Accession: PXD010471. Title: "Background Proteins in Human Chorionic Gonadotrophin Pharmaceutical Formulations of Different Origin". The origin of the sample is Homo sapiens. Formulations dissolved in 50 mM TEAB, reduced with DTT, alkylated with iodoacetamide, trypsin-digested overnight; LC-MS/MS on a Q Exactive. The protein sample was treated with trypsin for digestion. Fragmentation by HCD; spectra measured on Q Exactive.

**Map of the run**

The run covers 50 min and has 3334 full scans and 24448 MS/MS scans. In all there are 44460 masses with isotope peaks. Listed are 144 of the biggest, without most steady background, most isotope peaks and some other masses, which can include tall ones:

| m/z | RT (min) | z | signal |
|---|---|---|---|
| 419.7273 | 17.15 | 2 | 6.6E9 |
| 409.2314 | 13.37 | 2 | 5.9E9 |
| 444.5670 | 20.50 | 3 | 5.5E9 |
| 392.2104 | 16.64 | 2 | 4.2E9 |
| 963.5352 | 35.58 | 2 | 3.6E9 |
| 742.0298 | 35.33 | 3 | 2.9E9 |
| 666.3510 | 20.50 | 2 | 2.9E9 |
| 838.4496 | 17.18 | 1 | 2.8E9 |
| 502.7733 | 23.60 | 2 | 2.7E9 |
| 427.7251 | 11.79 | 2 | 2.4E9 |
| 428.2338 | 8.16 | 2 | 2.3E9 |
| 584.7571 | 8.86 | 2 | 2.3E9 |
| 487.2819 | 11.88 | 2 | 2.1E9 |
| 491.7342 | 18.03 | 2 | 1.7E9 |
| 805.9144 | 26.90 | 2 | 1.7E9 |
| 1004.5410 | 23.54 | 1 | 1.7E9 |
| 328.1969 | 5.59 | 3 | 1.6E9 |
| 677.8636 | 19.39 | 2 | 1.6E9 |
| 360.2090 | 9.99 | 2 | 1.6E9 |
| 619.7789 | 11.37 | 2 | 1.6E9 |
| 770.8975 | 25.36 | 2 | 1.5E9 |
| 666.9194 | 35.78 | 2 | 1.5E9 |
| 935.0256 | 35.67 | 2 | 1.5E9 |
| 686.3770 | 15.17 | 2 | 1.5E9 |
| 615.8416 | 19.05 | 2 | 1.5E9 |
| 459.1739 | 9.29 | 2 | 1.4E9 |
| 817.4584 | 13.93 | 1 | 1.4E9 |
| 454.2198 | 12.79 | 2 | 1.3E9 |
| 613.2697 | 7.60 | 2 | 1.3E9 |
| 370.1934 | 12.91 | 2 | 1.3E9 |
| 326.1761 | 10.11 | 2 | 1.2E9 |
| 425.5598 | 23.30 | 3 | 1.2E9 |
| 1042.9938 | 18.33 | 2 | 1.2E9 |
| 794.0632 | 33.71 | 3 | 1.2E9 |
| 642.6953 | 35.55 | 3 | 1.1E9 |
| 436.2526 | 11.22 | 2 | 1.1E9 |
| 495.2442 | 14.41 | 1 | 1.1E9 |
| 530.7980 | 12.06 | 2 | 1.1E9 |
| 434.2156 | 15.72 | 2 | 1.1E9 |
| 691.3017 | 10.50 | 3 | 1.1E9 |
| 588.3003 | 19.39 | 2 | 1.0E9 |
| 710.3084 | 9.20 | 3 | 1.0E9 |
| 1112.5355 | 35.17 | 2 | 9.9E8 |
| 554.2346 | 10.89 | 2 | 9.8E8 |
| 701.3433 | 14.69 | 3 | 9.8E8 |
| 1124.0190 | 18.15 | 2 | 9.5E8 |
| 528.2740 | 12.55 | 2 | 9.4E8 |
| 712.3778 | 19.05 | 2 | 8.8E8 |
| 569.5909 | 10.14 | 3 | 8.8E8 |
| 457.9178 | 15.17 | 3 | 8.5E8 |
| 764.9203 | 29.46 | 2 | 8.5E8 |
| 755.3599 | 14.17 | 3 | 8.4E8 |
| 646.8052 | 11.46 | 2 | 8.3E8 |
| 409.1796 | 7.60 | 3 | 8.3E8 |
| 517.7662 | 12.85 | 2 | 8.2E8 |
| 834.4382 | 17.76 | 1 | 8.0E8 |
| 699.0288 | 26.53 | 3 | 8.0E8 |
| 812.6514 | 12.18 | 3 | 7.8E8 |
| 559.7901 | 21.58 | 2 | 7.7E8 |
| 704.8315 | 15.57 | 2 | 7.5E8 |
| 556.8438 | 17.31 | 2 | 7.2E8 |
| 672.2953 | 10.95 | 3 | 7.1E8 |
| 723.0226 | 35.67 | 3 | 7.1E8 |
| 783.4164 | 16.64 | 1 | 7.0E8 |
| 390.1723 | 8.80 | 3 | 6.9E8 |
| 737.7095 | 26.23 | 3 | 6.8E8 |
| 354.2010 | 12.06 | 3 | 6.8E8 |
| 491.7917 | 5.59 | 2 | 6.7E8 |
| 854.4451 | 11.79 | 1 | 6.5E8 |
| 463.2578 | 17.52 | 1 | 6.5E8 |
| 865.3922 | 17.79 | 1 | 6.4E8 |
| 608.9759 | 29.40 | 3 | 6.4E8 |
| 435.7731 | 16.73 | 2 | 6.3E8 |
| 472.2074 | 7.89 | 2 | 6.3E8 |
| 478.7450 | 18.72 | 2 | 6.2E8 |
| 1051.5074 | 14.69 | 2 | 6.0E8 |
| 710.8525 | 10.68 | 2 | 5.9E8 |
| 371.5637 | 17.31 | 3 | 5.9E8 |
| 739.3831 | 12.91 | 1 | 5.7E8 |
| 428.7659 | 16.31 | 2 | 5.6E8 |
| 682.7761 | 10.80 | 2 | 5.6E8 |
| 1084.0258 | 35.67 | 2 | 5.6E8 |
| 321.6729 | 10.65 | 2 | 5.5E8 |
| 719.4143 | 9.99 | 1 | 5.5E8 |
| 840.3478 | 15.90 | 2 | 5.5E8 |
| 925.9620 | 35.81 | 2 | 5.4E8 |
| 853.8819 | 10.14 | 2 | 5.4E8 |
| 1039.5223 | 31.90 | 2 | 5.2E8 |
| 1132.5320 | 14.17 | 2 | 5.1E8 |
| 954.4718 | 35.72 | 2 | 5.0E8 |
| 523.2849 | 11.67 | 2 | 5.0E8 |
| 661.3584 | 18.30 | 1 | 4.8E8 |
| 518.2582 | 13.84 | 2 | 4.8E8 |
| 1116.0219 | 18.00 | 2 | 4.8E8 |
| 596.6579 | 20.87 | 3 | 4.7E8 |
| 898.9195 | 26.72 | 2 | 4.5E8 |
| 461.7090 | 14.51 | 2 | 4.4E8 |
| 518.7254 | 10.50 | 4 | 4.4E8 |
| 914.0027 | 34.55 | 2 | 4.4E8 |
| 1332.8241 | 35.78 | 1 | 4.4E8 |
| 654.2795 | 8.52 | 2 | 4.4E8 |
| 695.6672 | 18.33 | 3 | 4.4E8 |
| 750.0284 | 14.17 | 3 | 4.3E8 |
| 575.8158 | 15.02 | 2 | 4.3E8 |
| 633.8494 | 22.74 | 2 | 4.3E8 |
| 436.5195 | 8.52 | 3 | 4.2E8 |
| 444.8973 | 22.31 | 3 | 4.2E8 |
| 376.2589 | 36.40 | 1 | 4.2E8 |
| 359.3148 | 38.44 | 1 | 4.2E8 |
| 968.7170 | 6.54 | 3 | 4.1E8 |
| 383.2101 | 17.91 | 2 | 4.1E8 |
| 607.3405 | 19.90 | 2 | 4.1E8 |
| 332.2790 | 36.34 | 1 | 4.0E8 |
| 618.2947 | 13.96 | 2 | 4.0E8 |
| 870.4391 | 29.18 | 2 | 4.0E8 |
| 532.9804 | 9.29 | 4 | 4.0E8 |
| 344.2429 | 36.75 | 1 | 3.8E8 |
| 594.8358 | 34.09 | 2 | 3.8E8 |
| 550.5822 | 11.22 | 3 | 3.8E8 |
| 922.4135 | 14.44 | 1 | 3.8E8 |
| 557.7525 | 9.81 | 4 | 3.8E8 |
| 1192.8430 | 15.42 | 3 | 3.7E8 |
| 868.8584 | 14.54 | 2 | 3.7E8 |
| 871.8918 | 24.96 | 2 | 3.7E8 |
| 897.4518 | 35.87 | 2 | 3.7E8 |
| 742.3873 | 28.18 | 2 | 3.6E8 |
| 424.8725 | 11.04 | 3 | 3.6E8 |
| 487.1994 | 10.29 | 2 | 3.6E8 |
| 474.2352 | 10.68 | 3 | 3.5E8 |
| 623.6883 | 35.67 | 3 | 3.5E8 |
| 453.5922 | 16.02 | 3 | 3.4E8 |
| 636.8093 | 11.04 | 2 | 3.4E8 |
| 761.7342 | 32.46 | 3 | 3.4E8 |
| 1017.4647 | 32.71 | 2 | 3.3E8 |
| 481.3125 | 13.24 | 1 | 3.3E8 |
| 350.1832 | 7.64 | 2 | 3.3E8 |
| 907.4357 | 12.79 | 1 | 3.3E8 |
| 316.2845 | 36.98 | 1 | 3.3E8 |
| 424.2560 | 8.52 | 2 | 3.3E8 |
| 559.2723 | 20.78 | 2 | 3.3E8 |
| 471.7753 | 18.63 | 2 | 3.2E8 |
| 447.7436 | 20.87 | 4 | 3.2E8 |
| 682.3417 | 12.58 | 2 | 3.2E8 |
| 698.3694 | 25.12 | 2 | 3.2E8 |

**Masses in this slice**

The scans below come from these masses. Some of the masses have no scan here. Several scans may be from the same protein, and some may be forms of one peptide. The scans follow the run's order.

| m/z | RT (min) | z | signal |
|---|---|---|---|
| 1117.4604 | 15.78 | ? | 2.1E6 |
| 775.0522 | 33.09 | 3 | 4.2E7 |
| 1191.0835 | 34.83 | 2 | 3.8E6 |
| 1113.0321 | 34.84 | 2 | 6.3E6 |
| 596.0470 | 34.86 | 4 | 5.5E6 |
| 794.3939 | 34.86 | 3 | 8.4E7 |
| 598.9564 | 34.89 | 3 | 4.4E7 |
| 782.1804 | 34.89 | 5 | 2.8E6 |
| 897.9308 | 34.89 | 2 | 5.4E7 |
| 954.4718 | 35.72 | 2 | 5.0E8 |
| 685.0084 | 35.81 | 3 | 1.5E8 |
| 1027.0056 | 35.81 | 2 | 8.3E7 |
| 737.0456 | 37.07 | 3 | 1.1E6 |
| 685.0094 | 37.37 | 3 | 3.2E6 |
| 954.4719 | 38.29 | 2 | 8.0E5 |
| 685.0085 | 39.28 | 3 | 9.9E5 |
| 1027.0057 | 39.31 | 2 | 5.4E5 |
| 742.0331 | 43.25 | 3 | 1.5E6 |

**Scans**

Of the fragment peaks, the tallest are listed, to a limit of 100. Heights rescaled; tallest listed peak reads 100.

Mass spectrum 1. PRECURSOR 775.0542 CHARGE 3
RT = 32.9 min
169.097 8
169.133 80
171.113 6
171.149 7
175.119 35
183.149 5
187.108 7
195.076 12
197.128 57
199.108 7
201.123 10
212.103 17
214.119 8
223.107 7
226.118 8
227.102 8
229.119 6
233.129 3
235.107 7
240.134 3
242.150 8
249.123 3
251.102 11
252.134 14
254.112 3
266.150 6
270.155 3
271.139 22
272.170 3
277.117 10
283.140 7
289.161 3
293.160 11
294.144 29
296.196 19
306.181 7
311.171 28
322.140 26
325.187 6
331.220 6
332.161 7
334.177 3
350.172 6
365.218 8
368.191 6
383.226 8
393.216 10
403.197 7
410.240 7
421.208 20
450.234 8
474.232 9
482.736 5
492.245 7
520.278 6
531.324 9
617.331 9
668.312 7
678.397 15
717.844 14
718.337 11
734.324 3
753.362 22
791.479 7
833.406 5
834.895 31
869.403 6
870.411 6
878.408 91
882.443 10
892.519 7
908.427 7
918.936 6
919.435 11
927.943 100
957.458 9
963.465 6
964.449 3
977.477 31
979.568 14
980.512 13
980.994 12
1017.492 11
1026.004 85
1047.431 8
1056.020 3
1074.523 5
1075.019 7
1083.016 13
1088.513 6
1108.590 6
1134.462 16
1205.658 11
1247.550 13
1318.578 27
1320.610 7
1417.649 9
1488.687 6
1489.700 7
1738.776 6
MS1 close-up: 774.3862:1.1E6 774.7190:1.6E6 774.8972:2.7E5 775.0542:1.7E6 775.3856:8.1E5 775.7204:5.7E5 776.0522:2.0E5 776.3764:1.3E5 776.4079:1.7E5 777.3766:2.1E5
Explained peaks: y1 +R 175.12, y2 +R 331.22, y7 963.47, y16^2 957.46, b2 +VN 214.12, b3 +P 311.17, b4 +V 410.24, b19^2 1075.02, b3-H2O 293.16, b3-NH3 294.14, b4-NH3 393.22
Peptide matches:
* VNPVVSYAVALSC[Carbamidomethyl]QC[Carbamidomethyl]ALC[Carbamidomethyl]RR	50%
Source protein: Choriogonadotropin subunit beta 3 (CGB3, P0DN86) (or a close relative), if the peptide is right

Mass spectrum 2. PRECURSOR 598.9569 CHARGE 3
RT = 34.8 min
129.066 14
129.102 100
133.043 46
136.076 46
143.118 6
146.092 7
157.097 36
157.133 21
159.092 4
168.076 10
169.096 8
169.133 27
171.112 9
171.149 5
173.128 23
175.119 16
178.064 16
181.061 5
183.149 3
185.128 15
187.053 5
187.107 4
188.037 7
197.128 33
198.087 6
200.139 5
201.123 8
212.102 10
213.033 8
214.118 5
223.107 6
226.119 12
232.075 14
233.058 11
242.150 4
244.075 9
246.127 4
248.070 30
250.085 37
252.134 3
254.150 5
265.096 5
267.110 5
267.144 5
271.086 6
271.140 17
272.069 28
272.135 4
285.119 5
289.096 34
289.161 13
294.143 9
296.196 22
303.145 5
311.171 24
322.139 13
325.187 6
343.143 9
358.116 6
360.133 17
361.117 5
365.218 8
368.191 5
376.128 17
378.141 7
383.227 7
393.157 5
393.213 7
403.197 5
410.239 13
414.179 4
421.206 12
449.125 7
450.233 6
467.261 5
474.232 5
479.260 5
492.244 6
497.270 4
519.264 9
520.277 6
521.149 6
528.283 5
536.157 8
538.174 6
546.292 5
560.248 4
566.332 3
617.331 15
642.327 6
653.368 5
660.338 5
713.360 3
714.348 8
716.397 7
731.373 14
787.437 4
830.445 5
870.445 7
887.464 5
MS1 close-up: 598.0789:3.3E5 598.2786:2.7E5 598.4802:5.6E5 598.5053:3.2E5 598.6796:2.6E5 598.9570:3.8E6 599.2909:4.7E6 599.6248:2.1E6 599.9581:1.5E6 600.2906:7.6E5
Explained peaks: y2 +C[Carbamidomethyl]A 250.09, y3 +Q 378.14, y4 +C[Carbamidomethyl] 538.17, b2 +GV 157.10, b3 +N 271.14, b4 +P 368.19, b5 +V 467.26, b6 +V 566.33, b7 +S 653.37, b9 +YA 887.46, y2-H2O 232.08, y3-H2O 360.13, y3-NH3 361.12, y4-NH3 521.15, b5-NH3 450.23, b9-NH3 870.45, a2 129.10, int AVA 242.15, int PVV 296.20, int VNP 311.17, int SYA 322.14, int SC[Carbamidomethyl]Q-H2O 358.12, int SC[Carbamidomethyl]Q 376.13, int PVVS 383.23, int VNPV 410.24, int VSYA 421.21, int C[Carbamidomethyl]QC[Carbamidomethyl] 449.13, int SC[Carbamidomethyl]QC[Carbamidomethyl] 536.16, int PVVSY 546.29, int PVVSYA 617.33, imm. C(cam) 133.04, imm. Y 136.08
Peptide matches:
* GVNPVVSYAVALSC[Carbamidomethyl]QC[Carbamidomethyl]A	99%
Source protein: Choriogonadotropin subunit beta 3 (CGB3, P0DN86) (or a close relative)

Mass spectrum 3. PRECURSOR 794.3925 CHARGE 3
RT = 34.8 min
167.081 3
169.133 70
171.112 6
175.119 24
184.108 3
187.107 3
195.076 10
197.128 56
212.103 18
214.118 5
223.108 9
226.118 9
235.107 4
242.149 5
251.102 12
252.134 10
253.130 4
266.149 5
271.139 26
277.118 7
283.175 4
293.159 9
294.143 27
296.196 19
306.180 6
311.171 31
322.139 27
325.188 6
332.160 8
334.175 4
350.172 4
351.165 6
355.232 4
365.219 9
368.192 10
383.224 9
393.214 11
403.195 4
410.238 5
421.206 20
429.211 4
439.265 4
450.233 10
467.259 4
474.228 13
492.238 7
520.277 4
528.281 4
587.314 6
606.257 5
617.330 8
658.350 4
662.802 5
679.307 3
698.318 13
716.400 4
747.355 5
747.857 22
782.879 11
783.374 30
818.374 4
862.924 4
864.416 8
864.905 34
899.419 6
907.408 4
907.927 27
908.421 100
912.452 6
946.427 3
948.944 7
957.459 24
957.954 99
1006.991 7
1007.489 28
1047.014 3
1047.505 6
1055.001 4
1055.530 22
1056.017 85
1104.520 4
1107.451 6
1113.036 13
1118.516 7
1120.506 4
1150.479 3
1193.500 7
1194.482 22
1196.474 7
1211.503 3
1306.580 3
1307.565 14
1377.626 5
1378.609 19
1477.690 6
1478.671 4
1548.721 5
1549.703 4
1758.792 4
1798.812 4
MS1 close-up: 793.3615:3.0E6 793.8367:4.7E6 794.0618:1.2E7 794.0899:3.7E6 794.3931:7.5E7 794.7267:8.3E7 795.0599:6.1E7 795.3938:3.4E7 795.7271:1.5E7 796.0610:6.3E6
Relative to scan 2, the neutral mass is about 586.31 Da heavier. The two peak together, so the shorter may have broken off the longer in the ion source. Shared peaks include scan 2's b3, b4 and b5.
Explained peaks: y1 +R 175.12, y9 1211.50, y9^2 606.26, y10^2 +L 662.80, y11^2 +A 698.32, y12^2 +V 747.86, y13^2 +A 783.37, y14^2 +Y 864.91, y15^2 +S 908.42, y16^2 +V 957.95, y17^2 +V 1007.49, y18^2 +P 1056.02, y19^2 +N 1113.04, b3 +GVN 271.14, b4 +P 368.19, b5 +V 467.26, y3-NH3 474.23, y4-NH3 587.31, y5-NH3 658.35, y6-NH3 818.37, y8-NH3 1107.45, y9-H2O 1193.50, y9-NH3 1194.48, y10-H2O 1306.58, y10-NH3 1307.57, y11-H2O 1377.63, y11-NH3 1378.61, y12-NH3 1477.69, y13-NH3 1548.72, y15-NH3 1798.81, y15-H2O^2 899.42, y16-H2O^2 948.94, y18-H2O^2 1047.01, y18-NH3^2 1047.51, y19-NH3^2 1104.52, b3-H2O 253.13, b4-NH3 351.17, b5-NH3 450.23, a5 439.27, int PV-CO 169.13, int AV 171.11, int NP-CO 184.11, int VS 187.11, int PV 197.13, int NP 212.10, int VN 214.12, int SY-CO 223.11, int YA 235.11, int AVA 242.15, int SY 251.10, int PVV 296.20, int VNP 311.17, int SYA 322.14, int VSY-H2O 332.16, int YAV 334.18, int VSY 350.17, int AVAL 355.23, int VNPV 410.24, int VSYA 421.21, int PVVSYA 617.33
Peptide matches:
* GVNPVVSYAVALSC[Carbamidomethyl]Q[Deamidated]C[Carbamidomethyl]ALC[Carbamidomethyl]RR	98%
Source protein: Choriogonadotropin subunit beta 3 (CGB3, P0DN86) (or a close relative)

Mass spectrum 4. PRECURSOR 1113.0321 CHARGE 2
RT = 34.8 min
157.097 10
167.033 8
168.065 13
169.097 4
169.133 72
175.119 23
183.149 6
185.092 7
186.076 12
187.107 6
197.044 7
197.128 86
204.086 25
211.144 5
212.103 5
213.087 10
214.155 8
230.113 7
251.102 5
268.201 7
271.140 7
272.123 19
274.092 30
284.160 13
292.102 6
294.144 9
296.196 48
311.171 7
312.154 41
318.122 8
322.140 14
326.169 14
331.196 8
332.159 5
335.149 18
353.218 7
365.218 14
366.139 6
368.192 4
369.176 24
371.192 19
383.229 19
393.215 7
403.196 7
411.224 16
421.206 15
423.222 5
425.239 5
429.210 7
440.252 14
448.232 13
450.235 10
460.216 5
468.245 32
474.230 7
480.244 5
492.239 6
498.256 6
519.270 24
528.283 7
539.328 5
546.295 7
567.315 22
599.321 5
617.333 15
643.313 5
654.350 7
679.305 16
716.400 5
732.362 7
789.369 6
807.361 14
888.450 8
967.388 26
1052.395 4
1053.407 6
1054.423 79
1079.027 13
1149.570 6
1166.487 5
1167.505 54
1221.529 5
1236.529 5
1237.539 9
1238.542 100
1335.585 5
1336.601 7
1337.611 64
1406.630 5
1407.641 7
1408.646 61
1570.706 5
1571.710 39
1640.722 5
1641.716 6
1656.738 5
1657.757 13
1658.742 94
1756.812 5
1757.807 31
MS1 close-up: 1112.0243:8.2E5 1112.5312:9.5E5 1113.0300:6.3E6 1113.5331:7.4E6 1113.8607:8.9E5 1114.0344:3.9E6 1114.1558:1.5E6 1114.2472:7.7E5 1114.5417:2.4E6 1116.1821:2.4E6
Explained peaks: y1 +R 175.12, y2 +C[Carbamidomethyl] 335.15, y3 +L 448.23, y4 +A 519.27, y5 +C[Carbamidomethyl] 679.31, y6 +Q 807.36, y7 +C[Carbamidomethyl] 967.39, y8 +S 1054.42, y9 +L 1167.51, y10 +A 1238.54, y11 +V 1337.61, y12 +A 1408.65, y13 +Y 1571.71, y14 +S 1658.74, y15 +V 1757.81, b2 +GV 157.10, b3 +N[Deamidated] 272.12, b4 +P 369.18, b5 +V 468.25, b6 +V 567.32, b7 +S 654.35, b9 +YA 888.45, y2-NH3 318.12, y14-H2O 1640.72, y14-NH3 1641.72, b5-H2O 450.24, a5 440.25, int VS-H2O 169.10, int PV-CO 169.13, int N[Deamidated]P-CO 185.09, int VS 187.11, int PV 197.13, int N[Deamidated]P 213.09, int SY 251.10, int PVV 296.20, int VN[Deamidated]P 312.15, int SYA 322.14, int PVVS 383.23, int VN[Deamidated]PV 411.22, int VSYA 421.21, int PVVSY 546.30, int PVVSYA 617.33
Peptide matches:
* GVN[Deamidated]PVVSYAVALSC[Carbamidomethyl]QC[Carbamidomethyl]ALC[Carbamidomethyl]R	98%
Source protein: Choriogonadotropin subunit beta 3 (CGB3, P0DN86) (or a close relative)

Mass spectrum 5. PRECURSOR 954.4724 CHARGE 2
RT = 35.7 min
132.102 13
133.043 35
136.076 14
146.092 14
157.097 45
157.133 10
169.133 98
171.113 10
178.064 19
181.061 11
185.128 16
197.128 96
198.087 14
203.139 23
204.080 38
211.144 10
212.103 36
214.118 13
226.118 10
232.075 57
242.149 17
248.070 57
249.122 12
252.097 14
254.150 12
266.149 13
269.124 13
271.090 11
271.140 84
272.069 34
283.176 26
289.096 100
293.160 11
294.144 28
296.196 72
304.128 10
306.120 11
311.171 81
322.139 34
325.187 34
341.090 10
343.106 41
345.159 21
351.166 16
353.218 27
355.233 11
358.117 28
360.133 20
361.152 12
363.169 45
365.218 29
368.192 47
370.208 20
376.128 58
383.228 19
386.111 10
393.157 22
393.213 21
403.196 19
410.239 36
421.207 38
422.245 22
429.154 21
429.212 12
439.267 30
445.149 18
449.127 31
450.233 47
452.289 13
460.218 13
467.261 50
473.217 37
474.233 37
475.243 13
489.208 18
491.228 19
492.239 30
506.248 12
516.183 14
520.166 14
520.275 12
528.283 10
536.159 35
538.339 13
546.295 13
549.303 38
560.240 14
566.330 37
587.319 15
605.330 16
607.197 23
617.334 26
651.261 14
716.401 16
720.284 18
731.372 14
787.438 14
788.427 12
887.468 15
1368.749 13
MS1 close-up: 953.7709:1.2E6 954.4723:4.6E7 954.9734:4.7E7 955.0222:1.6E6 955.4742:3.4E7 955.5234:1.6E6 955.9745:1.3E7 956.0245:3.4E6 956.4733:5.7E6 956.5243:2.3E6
Compared with scan 2, this peptide measures about 113.08 Da heavier. Recurring here: scan 2's b2, b3, b4, b5, b6 and b9. Shifted by that mass: scan 2's y2 to 363.17 (y3 here), y3 to 491.23 (y4 here), y4 to 651.26 (y5 here).
Explained peaks: y1 +L 132.10, y2 +A 203.14, y3 +C[Carbamidomethyl] 363.17, y4 +Q 491.23, y5 +C[Carbamidomethyl] 651.26, b2 +GV 157.10, b3 +N 271.14, b4 +P 368.19, b5 +V 467.26, b6 +V 566.33, b9 +SYA 887.47, y2-H2O 185.13, y3-H2O 345.16, y4-H2O 473.22, y6-H2O 720.28, b4-NH3 351.17, b5-NH3 450.23, b6-NH3 549.30, a5 439.27, int AVA 242.15, int PVV 296.20, int SYA-H2O 304.13, int VNP 311.17, int SYA 322.14, int AVAL 355.23, int SC[Carbamidomethyl]Q-H2O 358.12, int QC[Carbamidomethyl]A 360.13, int LSC[Carbamidomethyl] 361.15, int SC[Carbamidomethyl]Q 376.13, int PVVS 383.23, int VNPV 410.24, int VSYA 421.21, int C[Carbamidomethyl]QC[Carbamidomethyl] 449.13, int C[Carbamidomethyl]QC[Carbamidomethyl]A 520.17, int SC[Carbamidomethyl]QC[Carbamidomethyl] 536.16, int PVVSY 546.30, imm. C(cam) 133.04, imm. Y 136.08
Peptide matches:
* GVNPVVSYAVALSC[Carbamidomethyl]QC[Carbamidomethyl]AL	99%
Source protein: Choriogonadotropin subunit beta 3 (CGB3, P0DN86) (or a close relative)

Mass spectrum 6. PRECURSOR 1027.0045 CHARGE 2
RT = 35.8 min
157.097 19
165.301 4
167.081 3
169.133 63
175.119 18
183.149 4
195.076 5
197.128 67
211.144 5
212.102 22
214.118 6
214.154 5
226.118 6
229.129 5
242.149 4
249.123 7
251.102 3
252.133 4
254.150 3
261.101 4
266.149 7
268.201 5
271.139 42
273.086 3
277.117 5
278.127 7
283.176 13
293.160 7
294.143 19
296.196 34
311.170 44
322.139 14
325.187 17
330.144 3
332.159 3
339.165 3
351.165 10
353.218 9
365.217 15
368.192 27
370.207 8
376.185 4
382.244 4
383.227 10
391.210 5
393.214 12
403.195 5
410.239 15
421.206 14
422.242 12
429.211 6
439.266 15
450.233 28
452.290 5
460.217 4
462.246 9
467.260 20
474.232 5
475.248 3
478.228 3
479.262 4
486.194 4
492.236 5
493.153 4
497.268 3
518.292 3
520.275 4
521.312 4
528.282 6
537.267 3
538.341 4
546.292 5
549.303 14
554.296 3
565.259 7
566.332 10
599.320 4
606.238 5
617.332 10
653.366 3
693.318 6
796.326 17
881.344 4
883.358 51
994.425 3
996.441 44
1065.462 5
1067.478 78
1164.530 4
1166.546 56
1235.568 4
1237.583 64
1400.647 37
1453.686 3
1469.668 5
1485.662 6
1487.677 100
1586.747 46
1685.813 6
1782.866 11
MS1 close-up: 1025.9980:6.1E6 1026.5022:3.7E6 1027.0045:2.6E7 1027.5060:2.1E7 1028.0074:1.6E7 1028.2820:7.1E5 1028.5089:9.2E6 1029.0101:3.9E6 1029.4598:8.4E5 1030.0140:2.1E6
Against scan 5, this peptide measures about 145.06 Da heavier. Shared peaks include that scan's b2, b3, b4, b5 and b6. Shifted by that mass: that scan's y5 to 796.33 (y7 here).
Explained peaks: y1 +R 175.12, y2 +C 278.13, y3 +L 391.21, y4 +A 462.25, y5 +C 565.26, y6 +Q 693.32, y7 +C 796.33, y8 +S 883.36, y9 +L 996.44, y10 +A 1067.48, y11 +V 1166.55, y12 +A 1237.58, y13 +Y 1400.65, y14 +S 1487.68, y15 +V 1586.75, y16 +V 1685.81, y17 +P 1782.87, b2 +GV 157.10, b3 +N 271.14, b4 +P 368.19, b5 +V 467.26, b6 +V 566.33, b7 +S 653.37, y2-NH3 261.10, y14-H2O 1469.67, b4-NH3 351.17, b5-NH3 450.23, b6-NH3 549.30, a5 439.27, int PV-CO 169.13, int PV 197.13, int NP 212.10, int VN 214.12, int AVA 242.15, int SY 251.10, int PVV 296.20, int VNP 311.17, int SYA 322.14, int PVVS 383.23, int VNPV 410.24, int VSYA 421.21, int PVVSY 546.29, int PVVSYA 617.33
Peptide matches:
* GVNPVVSYAVALSCQCALCR	99%
Source protein: Choriogonadotropin subunit beta 3 (CGB3, P0DN86) (or a close relative)

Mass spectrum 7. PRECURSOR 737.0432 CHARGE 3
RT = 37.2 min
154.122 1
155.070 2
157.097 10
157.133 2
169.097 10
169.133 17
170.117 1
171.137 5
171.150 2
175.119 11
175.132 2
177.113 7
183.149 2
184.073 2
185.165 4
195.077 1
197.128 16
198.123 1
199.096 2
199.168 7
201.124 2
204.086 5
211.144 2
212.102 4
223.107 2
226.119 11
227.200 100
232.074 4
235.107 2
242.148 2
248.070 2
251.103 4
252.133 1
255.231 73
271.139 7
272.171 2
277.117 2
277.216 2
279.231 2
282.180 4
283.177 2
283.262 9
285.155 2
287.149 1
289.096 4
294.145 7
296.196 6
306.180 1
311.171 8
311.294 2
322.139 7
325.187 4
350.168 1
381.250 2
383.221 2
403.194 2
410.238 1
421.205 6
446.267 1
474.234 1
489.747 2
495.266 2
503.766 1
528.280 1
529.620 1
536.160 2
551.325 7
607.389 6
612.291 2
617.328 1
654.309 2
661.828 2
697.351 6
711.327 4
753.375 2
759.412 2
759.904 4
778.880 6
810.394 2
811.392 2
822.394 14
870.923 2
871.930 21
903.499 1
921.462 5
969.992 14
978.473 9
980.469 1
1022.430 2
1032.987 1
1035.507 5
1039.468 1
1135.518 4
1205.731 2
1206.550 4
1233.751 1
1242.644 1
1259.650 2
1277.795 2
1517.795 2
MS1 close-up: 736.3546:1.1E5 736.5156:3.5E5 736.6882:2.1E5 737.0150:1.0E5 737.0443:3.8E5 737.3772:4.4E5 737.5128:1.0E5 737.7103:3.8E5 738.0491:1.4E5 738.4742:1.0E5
Against scan 6, the neutral mass is about 156.11 Da heavier. The peaks in common include that scan's b2, b3 and y1. Shifted by that mass: that scan's y8 to 1039.47 (y9 here).
Explained peaks: y1 +R 175.12, y9 1039.47, y11^2 +AL 612.29, y12^2 +V 661.83, y13^2 +A 697.35, y14^2 +Y 778.88, y15^2 +S 822.39, y16^2 +V 871.93, y17^2 +V 921.46, y18^2 +P 969.99, b2 +GV 157.10, b3 +N 271.14, y9-NH3 1022.43, y10-NH3 1135.52, y11-NH3 1206.55
Peptide matches:
* GVNPVVSYAVALSCQCALCRR	99%
Source protein: Choriogonadotropin subunit beta 3 (CGB3, P0DN86) (or a close relative)

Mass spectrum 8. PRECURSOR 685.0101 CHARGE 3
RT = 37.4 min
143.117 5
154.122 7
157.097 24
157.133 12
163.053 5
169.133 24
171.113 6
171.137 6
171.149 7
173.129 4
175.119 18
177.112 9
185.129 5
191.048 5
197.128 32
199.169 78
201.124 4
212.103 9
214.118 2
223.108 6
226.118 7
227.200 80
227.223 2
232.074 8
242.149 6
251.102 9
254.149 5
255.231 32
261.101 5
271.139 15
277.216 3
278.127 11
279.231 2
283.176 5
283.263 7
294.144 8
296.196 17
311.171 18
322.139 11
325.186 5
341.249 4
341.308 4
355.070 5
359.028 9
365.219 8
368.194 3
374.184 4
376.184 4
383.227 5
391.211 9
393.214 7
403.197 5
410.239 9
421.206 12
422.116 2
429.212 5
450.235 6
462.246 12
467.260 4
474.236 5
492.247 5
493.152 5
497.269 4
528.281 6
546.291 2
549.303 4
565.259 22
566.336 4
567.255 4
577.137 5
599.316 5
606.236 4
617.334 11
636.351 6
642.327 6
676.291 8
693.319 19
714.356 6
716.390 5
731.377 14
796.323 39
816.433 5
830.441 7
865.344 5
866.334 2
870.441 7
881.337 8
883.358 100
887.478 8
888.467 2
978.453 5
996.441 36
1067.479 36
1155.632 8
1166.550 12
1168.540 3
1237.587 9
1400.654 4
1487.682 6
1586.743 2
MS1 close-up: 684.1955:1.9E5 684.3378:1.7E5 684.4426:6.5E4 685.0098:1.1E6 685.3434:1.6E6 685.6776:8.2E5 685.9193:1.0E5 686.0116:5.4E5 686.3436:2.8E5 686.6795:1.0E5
The same neutral mass as scan 6, at another charge, but 2 min later. Shared peaks include that scan's y8, y9, y10, y11, y12, y13, y14 and y15.
Explained peaks: y1 +R 175.12, y2 +C 278.13, y3 +L 391.21, y4 +A 462.25, y5 +C 565.26, y6 +Q 693.32, y7 +C 796.32, y8 +S 883.36, y9 +L 996.44, y10 +A 1067.48, y11 +V 1166.55, y12 +A 1237.59, y13 +Y 1400.65, y14 +S 1487.68, y15 +V 1586.74, b2 +GV 157.10, b3 +N 271.14, b4 +P 368.19, b5 +V 467.26, b6 +V 566.34, b8 +SY 816.43, y2-NH3 261.10, y3-NH3 374.18, y6-NH3 676.29, y8-H2O 865.34, y8-NH3 866.33, b5-NH3 450.24, b6-NH3 549.30, b9-NH3 870.44, int AV-CO 143.12, int AL-CO 157.13, int SC-CO 163.05, int PV-CO 169.13, int AV 171.11, int LS-CO 173.13, int AL 185.13, int SC 191.05, int PV 197.13, int LS 201.12, int NP 212.10, int VN 214.12, int SY-CO 223.11, int CQ 232.07, int AVA 242.15, int SY 251.10, int PVV 296.20, int VNP 311.17, int SYA 322.14, int PVVS 383.23, int VNPV 410.24, int VSYA 421.21, int SCQC 422.12, int PVVSY 546.29, int PVVSYA 617.33
Peptide matches:
* GVNPVVSYAVALSCQCALCR	99%
Source protein: Choriogonadotropin subunit beta 3 (CGB3, P0DN86) (or a close relative)

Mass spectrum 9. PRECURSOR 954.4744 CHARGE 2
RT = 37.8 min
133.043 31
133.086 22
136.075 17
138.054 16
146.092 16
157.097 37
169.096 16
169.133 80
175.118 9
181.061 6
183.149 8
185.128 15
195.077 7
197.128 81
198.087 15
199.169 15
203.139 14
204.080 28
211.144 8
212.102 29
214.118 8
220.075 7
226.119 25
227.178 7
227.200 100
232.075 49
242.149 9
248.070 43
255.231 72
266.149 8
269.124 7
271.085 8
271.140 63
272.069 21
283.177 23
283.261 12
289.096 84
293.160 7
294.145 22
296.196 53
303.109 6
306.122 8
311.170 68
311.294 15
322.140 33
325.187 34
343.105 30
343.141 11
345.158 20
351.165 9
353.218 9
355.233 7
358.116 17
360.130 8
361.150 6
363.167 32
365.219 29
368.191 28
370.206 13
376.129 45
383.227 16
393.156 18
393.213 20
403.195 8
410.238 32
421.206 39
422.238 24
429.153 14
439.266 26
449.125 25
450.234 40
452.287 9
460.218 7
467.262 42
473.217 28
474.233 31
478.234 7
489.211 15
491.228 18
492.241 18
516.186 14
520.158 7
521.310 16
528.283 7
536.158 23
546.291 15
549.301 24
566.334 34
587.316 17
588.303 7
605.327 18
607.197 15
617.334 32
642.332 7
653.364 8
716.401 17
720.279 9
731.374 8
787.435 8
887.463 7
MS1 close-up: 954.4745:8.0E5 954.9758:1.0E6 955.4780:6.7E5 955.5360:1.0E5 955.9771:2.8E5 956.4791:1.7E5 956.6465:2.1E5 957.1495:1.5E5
Same precursor as scan 5, but 2 min later. Shared peaks include scan 5's b3, b4, b5, b6, b9, y2, y3 and y4.
Explained peaks: y2 +AL 203.14, y3 +C[Carbamidomethyl] 363.17, y4 +Q 491.23, b2 +GV 157.10, b3 +N 271.14, b4 +P 368.19, b5 +V 467.26, b6 +V 566.33, b7 +S 653.36, b9 +YA 887.46, y2-H2O 185.13, y3-H2O 345.16, y4-H2O 473.22, y6-H2O 720.28, b4-NH3 351.17, b5-NH3 450.23, b6-NH3 549.30, a5 439.27, imm. C(cam) 133.04, imm. Y 136.08
Peptide matches:
* GVNPVVSYAVALSC[Carbamidomethyl]QC[Carbamidomethyl]AL	99%
Source protein: Choriogonadotropin subunit beta 3 (CGB3, P0DN86) (or a close relative)

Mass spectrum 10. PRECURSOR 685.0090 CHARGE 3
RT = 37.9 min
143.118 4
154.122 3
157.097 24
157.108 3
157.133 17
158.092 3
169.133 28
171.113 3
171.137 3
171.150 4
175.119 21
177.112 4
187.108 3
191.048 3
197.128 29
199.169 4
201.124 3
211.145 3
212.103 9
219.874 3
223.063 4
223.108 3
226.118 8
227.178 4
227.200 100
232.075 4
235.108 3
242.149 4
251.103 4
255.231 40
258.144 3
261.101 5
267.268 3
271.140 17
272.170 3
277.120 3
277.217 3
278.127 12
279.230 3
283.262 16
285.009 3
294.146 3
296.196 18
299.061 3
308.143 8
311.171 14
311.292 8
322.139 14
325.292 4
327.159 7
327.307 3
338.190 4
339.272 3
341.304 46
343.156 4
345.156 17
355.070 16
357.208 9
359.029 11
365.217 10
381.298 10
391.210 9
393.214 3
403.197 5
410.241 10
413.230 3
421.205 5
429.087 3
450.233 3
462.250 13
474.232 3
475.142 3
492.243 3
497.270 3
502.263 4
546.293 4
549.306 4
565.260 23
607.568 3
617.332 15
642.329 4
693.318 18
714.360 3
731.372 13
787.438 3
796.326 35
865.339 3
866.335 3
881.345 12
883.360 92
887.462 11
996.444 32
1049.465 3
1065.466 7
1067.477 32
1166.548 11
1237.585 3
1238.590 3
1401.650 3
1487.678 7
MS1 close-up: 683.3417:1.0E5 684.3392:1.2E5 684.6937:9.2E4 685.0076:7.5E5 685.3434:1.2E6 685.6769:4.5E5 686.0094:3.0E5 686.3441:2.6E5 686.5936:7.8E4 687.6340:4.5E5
The same precursor as scan 8. Recurring here: scan 8's y6, y7, y8, y9, y10, y11, y12 and y14.
Explained peaks: y1 +R 175.12, y2 +C 278.13, y3 +L 391.21, y4 +A 462.25, y5 +C 565.26, y6 +Q 693.32, y7 +C 796.33, y8 +S 883.36, y9 +L 996.44, y10 +A 1067.48, y11 +V 1166.55, y12 +A 1237.59, y14 +SY 1487.68, b2 +GV 157.10, b3 +N 271.14, b9 887.46, y1-H2O 157.11, y1-NH3 158.09, y2-NH3 261.10, y8-NH3 866.34, y10-H2O 1049.47, b5-NH3 450.23, b6-NH3 549.31, int AVA 242.15, int PVV 296.20, int VNP 311.17, int SYA 322.14, int VNPV 410.24, int VSYA 421.21, int PVVSY 546.29, int PVVSYA 617.33, y12 13C 1238.59
Peptide matches:
* GVNPVVSYAVALSCQCALCR	99%
Source protein: Choriogonadotropin subunit beta 3 (CGB3, P0DN86) (or a close relative)

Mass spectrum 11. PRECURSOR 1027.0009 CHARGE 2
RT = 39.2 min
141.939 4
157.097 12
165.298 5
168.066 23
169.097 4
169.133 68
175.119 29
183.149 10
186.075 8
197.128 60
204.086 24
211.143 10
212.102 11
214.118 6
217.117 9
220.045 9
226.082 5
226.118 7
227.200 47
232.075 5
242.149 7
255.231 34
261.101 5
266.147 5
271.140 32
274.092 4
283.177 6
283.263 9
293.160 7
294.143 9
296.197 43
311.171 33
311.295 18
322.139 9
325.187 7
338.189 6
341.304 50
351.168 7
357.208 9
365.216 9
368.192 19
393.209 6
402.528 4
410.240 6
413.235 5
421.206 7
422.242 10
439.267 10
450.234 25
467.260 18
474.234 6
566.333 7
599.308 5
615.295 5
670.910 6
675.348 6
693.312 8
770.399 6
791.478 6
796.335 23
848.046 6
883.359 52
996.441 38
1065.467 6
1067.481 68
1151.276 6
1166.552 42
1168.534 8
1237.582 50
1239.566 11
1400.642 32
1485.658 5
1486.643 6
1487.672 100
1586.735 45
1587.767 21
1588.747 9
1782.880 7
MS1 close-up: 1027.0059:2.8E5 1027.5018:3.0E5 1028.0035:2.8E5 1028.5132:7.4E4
Same precursor as scan 6, but 3 min later. The peaks in common include that scan's y9, y10, y11, y12, y13, y14, y15 and y17.
Explained peaks: y1 +R 175.12, y6 693.31, y7 +C 796.34, y8 +S 883.36, y9 +L 996.44, y10 +A 1067.48, y11 +V 1166.55, y12 +A 1237.58, y13 +Y 1400.64, y14 +S 1487.67, y15 +V 1586.74, y17 +PV 1782.88, b2 +GV 157.10, b3 +N 271.14, b4 +P 368.19, b5 +V 467.26, b6 +V 566.33, y2-NH3 261.10, b4-NH3 351.17, b5-NH3 450.23, a5 439.27, int PV-CO 169.13, int PV 197.13, int NP 212.10, int VN 214.12, int CQ 232.08, int AVA 242.15, int PVV 296.20, int VNP 311.17, int SYA 322.14, int VNPV 410.24, int VSYA 421.21
Peptide matches:
* GVNPVVSYAVALSCQCALCR	99%
Source protein: Choriogonadotropin subunit beta 3 (CGB3, P0DN86) (or a close relative)

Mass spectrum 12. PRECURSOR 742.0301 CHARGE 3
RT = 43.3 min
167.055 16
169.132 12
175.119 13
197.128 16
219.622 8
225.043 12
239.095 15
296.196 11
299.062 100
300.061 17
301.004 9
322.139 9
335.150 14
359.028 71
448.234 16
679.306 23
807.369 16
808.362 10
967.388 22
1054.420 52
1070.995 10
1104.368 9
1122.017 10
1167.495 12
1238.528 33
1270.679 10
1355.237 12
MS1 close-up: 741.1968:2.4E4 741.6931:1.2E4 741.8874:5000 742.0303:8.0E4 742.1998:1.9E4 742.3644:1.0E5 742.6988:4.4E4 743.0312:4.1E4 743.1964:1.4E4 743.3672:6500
Compared with scan 8, this peptide measures about 171.06 Da heavier. The peaks in common include scan 8's y1. Shifted by that mass: scan 8's y7 to 967.39, y8 to 1054.42, y9 to 1167.50, y10 to 1238.53.
Explained peaks: y1 +R 175.12, y2 +C[Carbamidomethyl] 335.15, y3 +L 448.23, y5 +C[Carbamidomethyl]A 679.31, y6 +Q 807.37, y7 +C[Carbamidomethyl] 967.39, y8 +S 1054.42, y9 +L 1167.50, y10 +A 1238.53, int PVV 296.20, int SYA 322.14
Peptide matches:
* GVNPVVSYAVALSC[Carbamidomethyl]QC[Carbamidomethyl]ALC[Carbamidomethyl]R	90%
Source protein: Choriogonadotropin subunit beta 3 (CGB3, P0DN86) (or a close relative)

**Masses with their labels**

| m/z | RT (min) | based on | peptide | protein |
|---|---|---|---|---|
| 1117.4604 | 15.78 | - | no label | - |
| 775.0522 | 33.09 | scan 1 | VNPVVSYAVALSC[Carbamidomethyl]QC[Carbamidomethyl]ALC[Carbamidomethyl]RR (uncertain) | CGB3 (or a close relative), if the peptide is right |
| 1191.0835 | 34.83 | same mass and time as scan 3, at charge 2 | GVNPVVSYAVALSC[Carbamidomethyl]Q[Deamidated]C[Carbamidomethyl]ALC[Carbamidomethyl]RR | CGB3 (or a close relative) |
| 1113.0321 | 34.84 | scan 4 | GVN[Deamidated]PVVSYAVALSC[Carbamidomethyl]QC[Carbamidomethyl]ALC[Carbamidomethyl]R | CGB3 (or a close relative) |
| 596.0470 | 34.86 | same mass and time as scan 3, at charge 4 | GVNPVVSYAVALSC[Carbamidomethyl]Q[Deamidated]C[Carbamidomethyl]ALC[Carbamidomethyl]RR | CGB3 (or a close relative) |
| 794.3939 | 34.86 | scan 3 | GVNPVVSYAVALSC[Carbamidomethyl]Q[Deamidated]C[Carbamidomethyl]ALC[Carbamidomethyl]RR | CGB3 (or a close relative) |
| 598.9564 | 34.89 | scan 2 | GVNPVVSYAVALSC[Carbamidomethyl]QC[Carbamidomethyl]A | CGB3 (or a close relative) |
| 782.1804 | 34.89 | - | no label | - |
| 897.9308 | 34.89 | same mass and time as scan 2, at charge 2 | GVNPVVSYAVALSC[Carbamidomethyl]QC[Carbamidomethyl]A | CGB3 (or a close relative) |
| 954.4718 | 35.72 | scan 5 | GVNPVVSYAVALSC[Carbamidomethyl]QC[Carbamidomethyl]AL | CGB3 (or a close relative) |
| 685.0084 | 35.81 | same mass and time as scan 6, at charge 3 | GVNPVVSYAVALSCQCALCR | CGB3 (or a close relative) |
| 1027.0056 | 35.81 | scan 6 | GVNPVVSYAVALSCQCALCR | CGB3 (or a close relative) |
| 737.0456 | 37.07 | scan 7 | GVNPVVSYAVALSCQCALCRR | CGB3 (or a close relative) |
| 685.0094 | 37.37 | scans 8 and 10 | GVNPVVSYAVALSCQCALCR | CGB3 (or a close relative) |
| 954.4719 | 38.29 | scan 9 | GVNPVVSYAVALSC[Carbamidomethyl]QC[Carbamidomethyl]AL | CGB3 (or a close relative) |
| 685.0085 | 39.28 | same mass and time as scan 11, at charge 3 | GVNPVVSYAVALSCQCALCR | CGB3 (or a close relative) |
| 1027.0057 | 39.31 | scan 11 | GVNPVVSYAVALSCQCALCR | CGB3 (or a close relative) |
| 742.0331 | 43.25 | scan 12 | GVNPVVSYAVALSC[Carbamidomethyl]QC[Carbamidomethyl]ALC[Carbamidomethyl]R | CGB3 (or a close relative) |

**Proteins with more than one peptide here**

- Scans 2, 3, 4, 5, 6, 7, 8, 9, 10, 11 and 12: 4 peptides of Choriogonadotropin subunit beta 3 (CGB3, P0DN86). These scans cover residues 95-115 of its 165 residues. Each could also come from a close relative. Scan 1 may belong here too.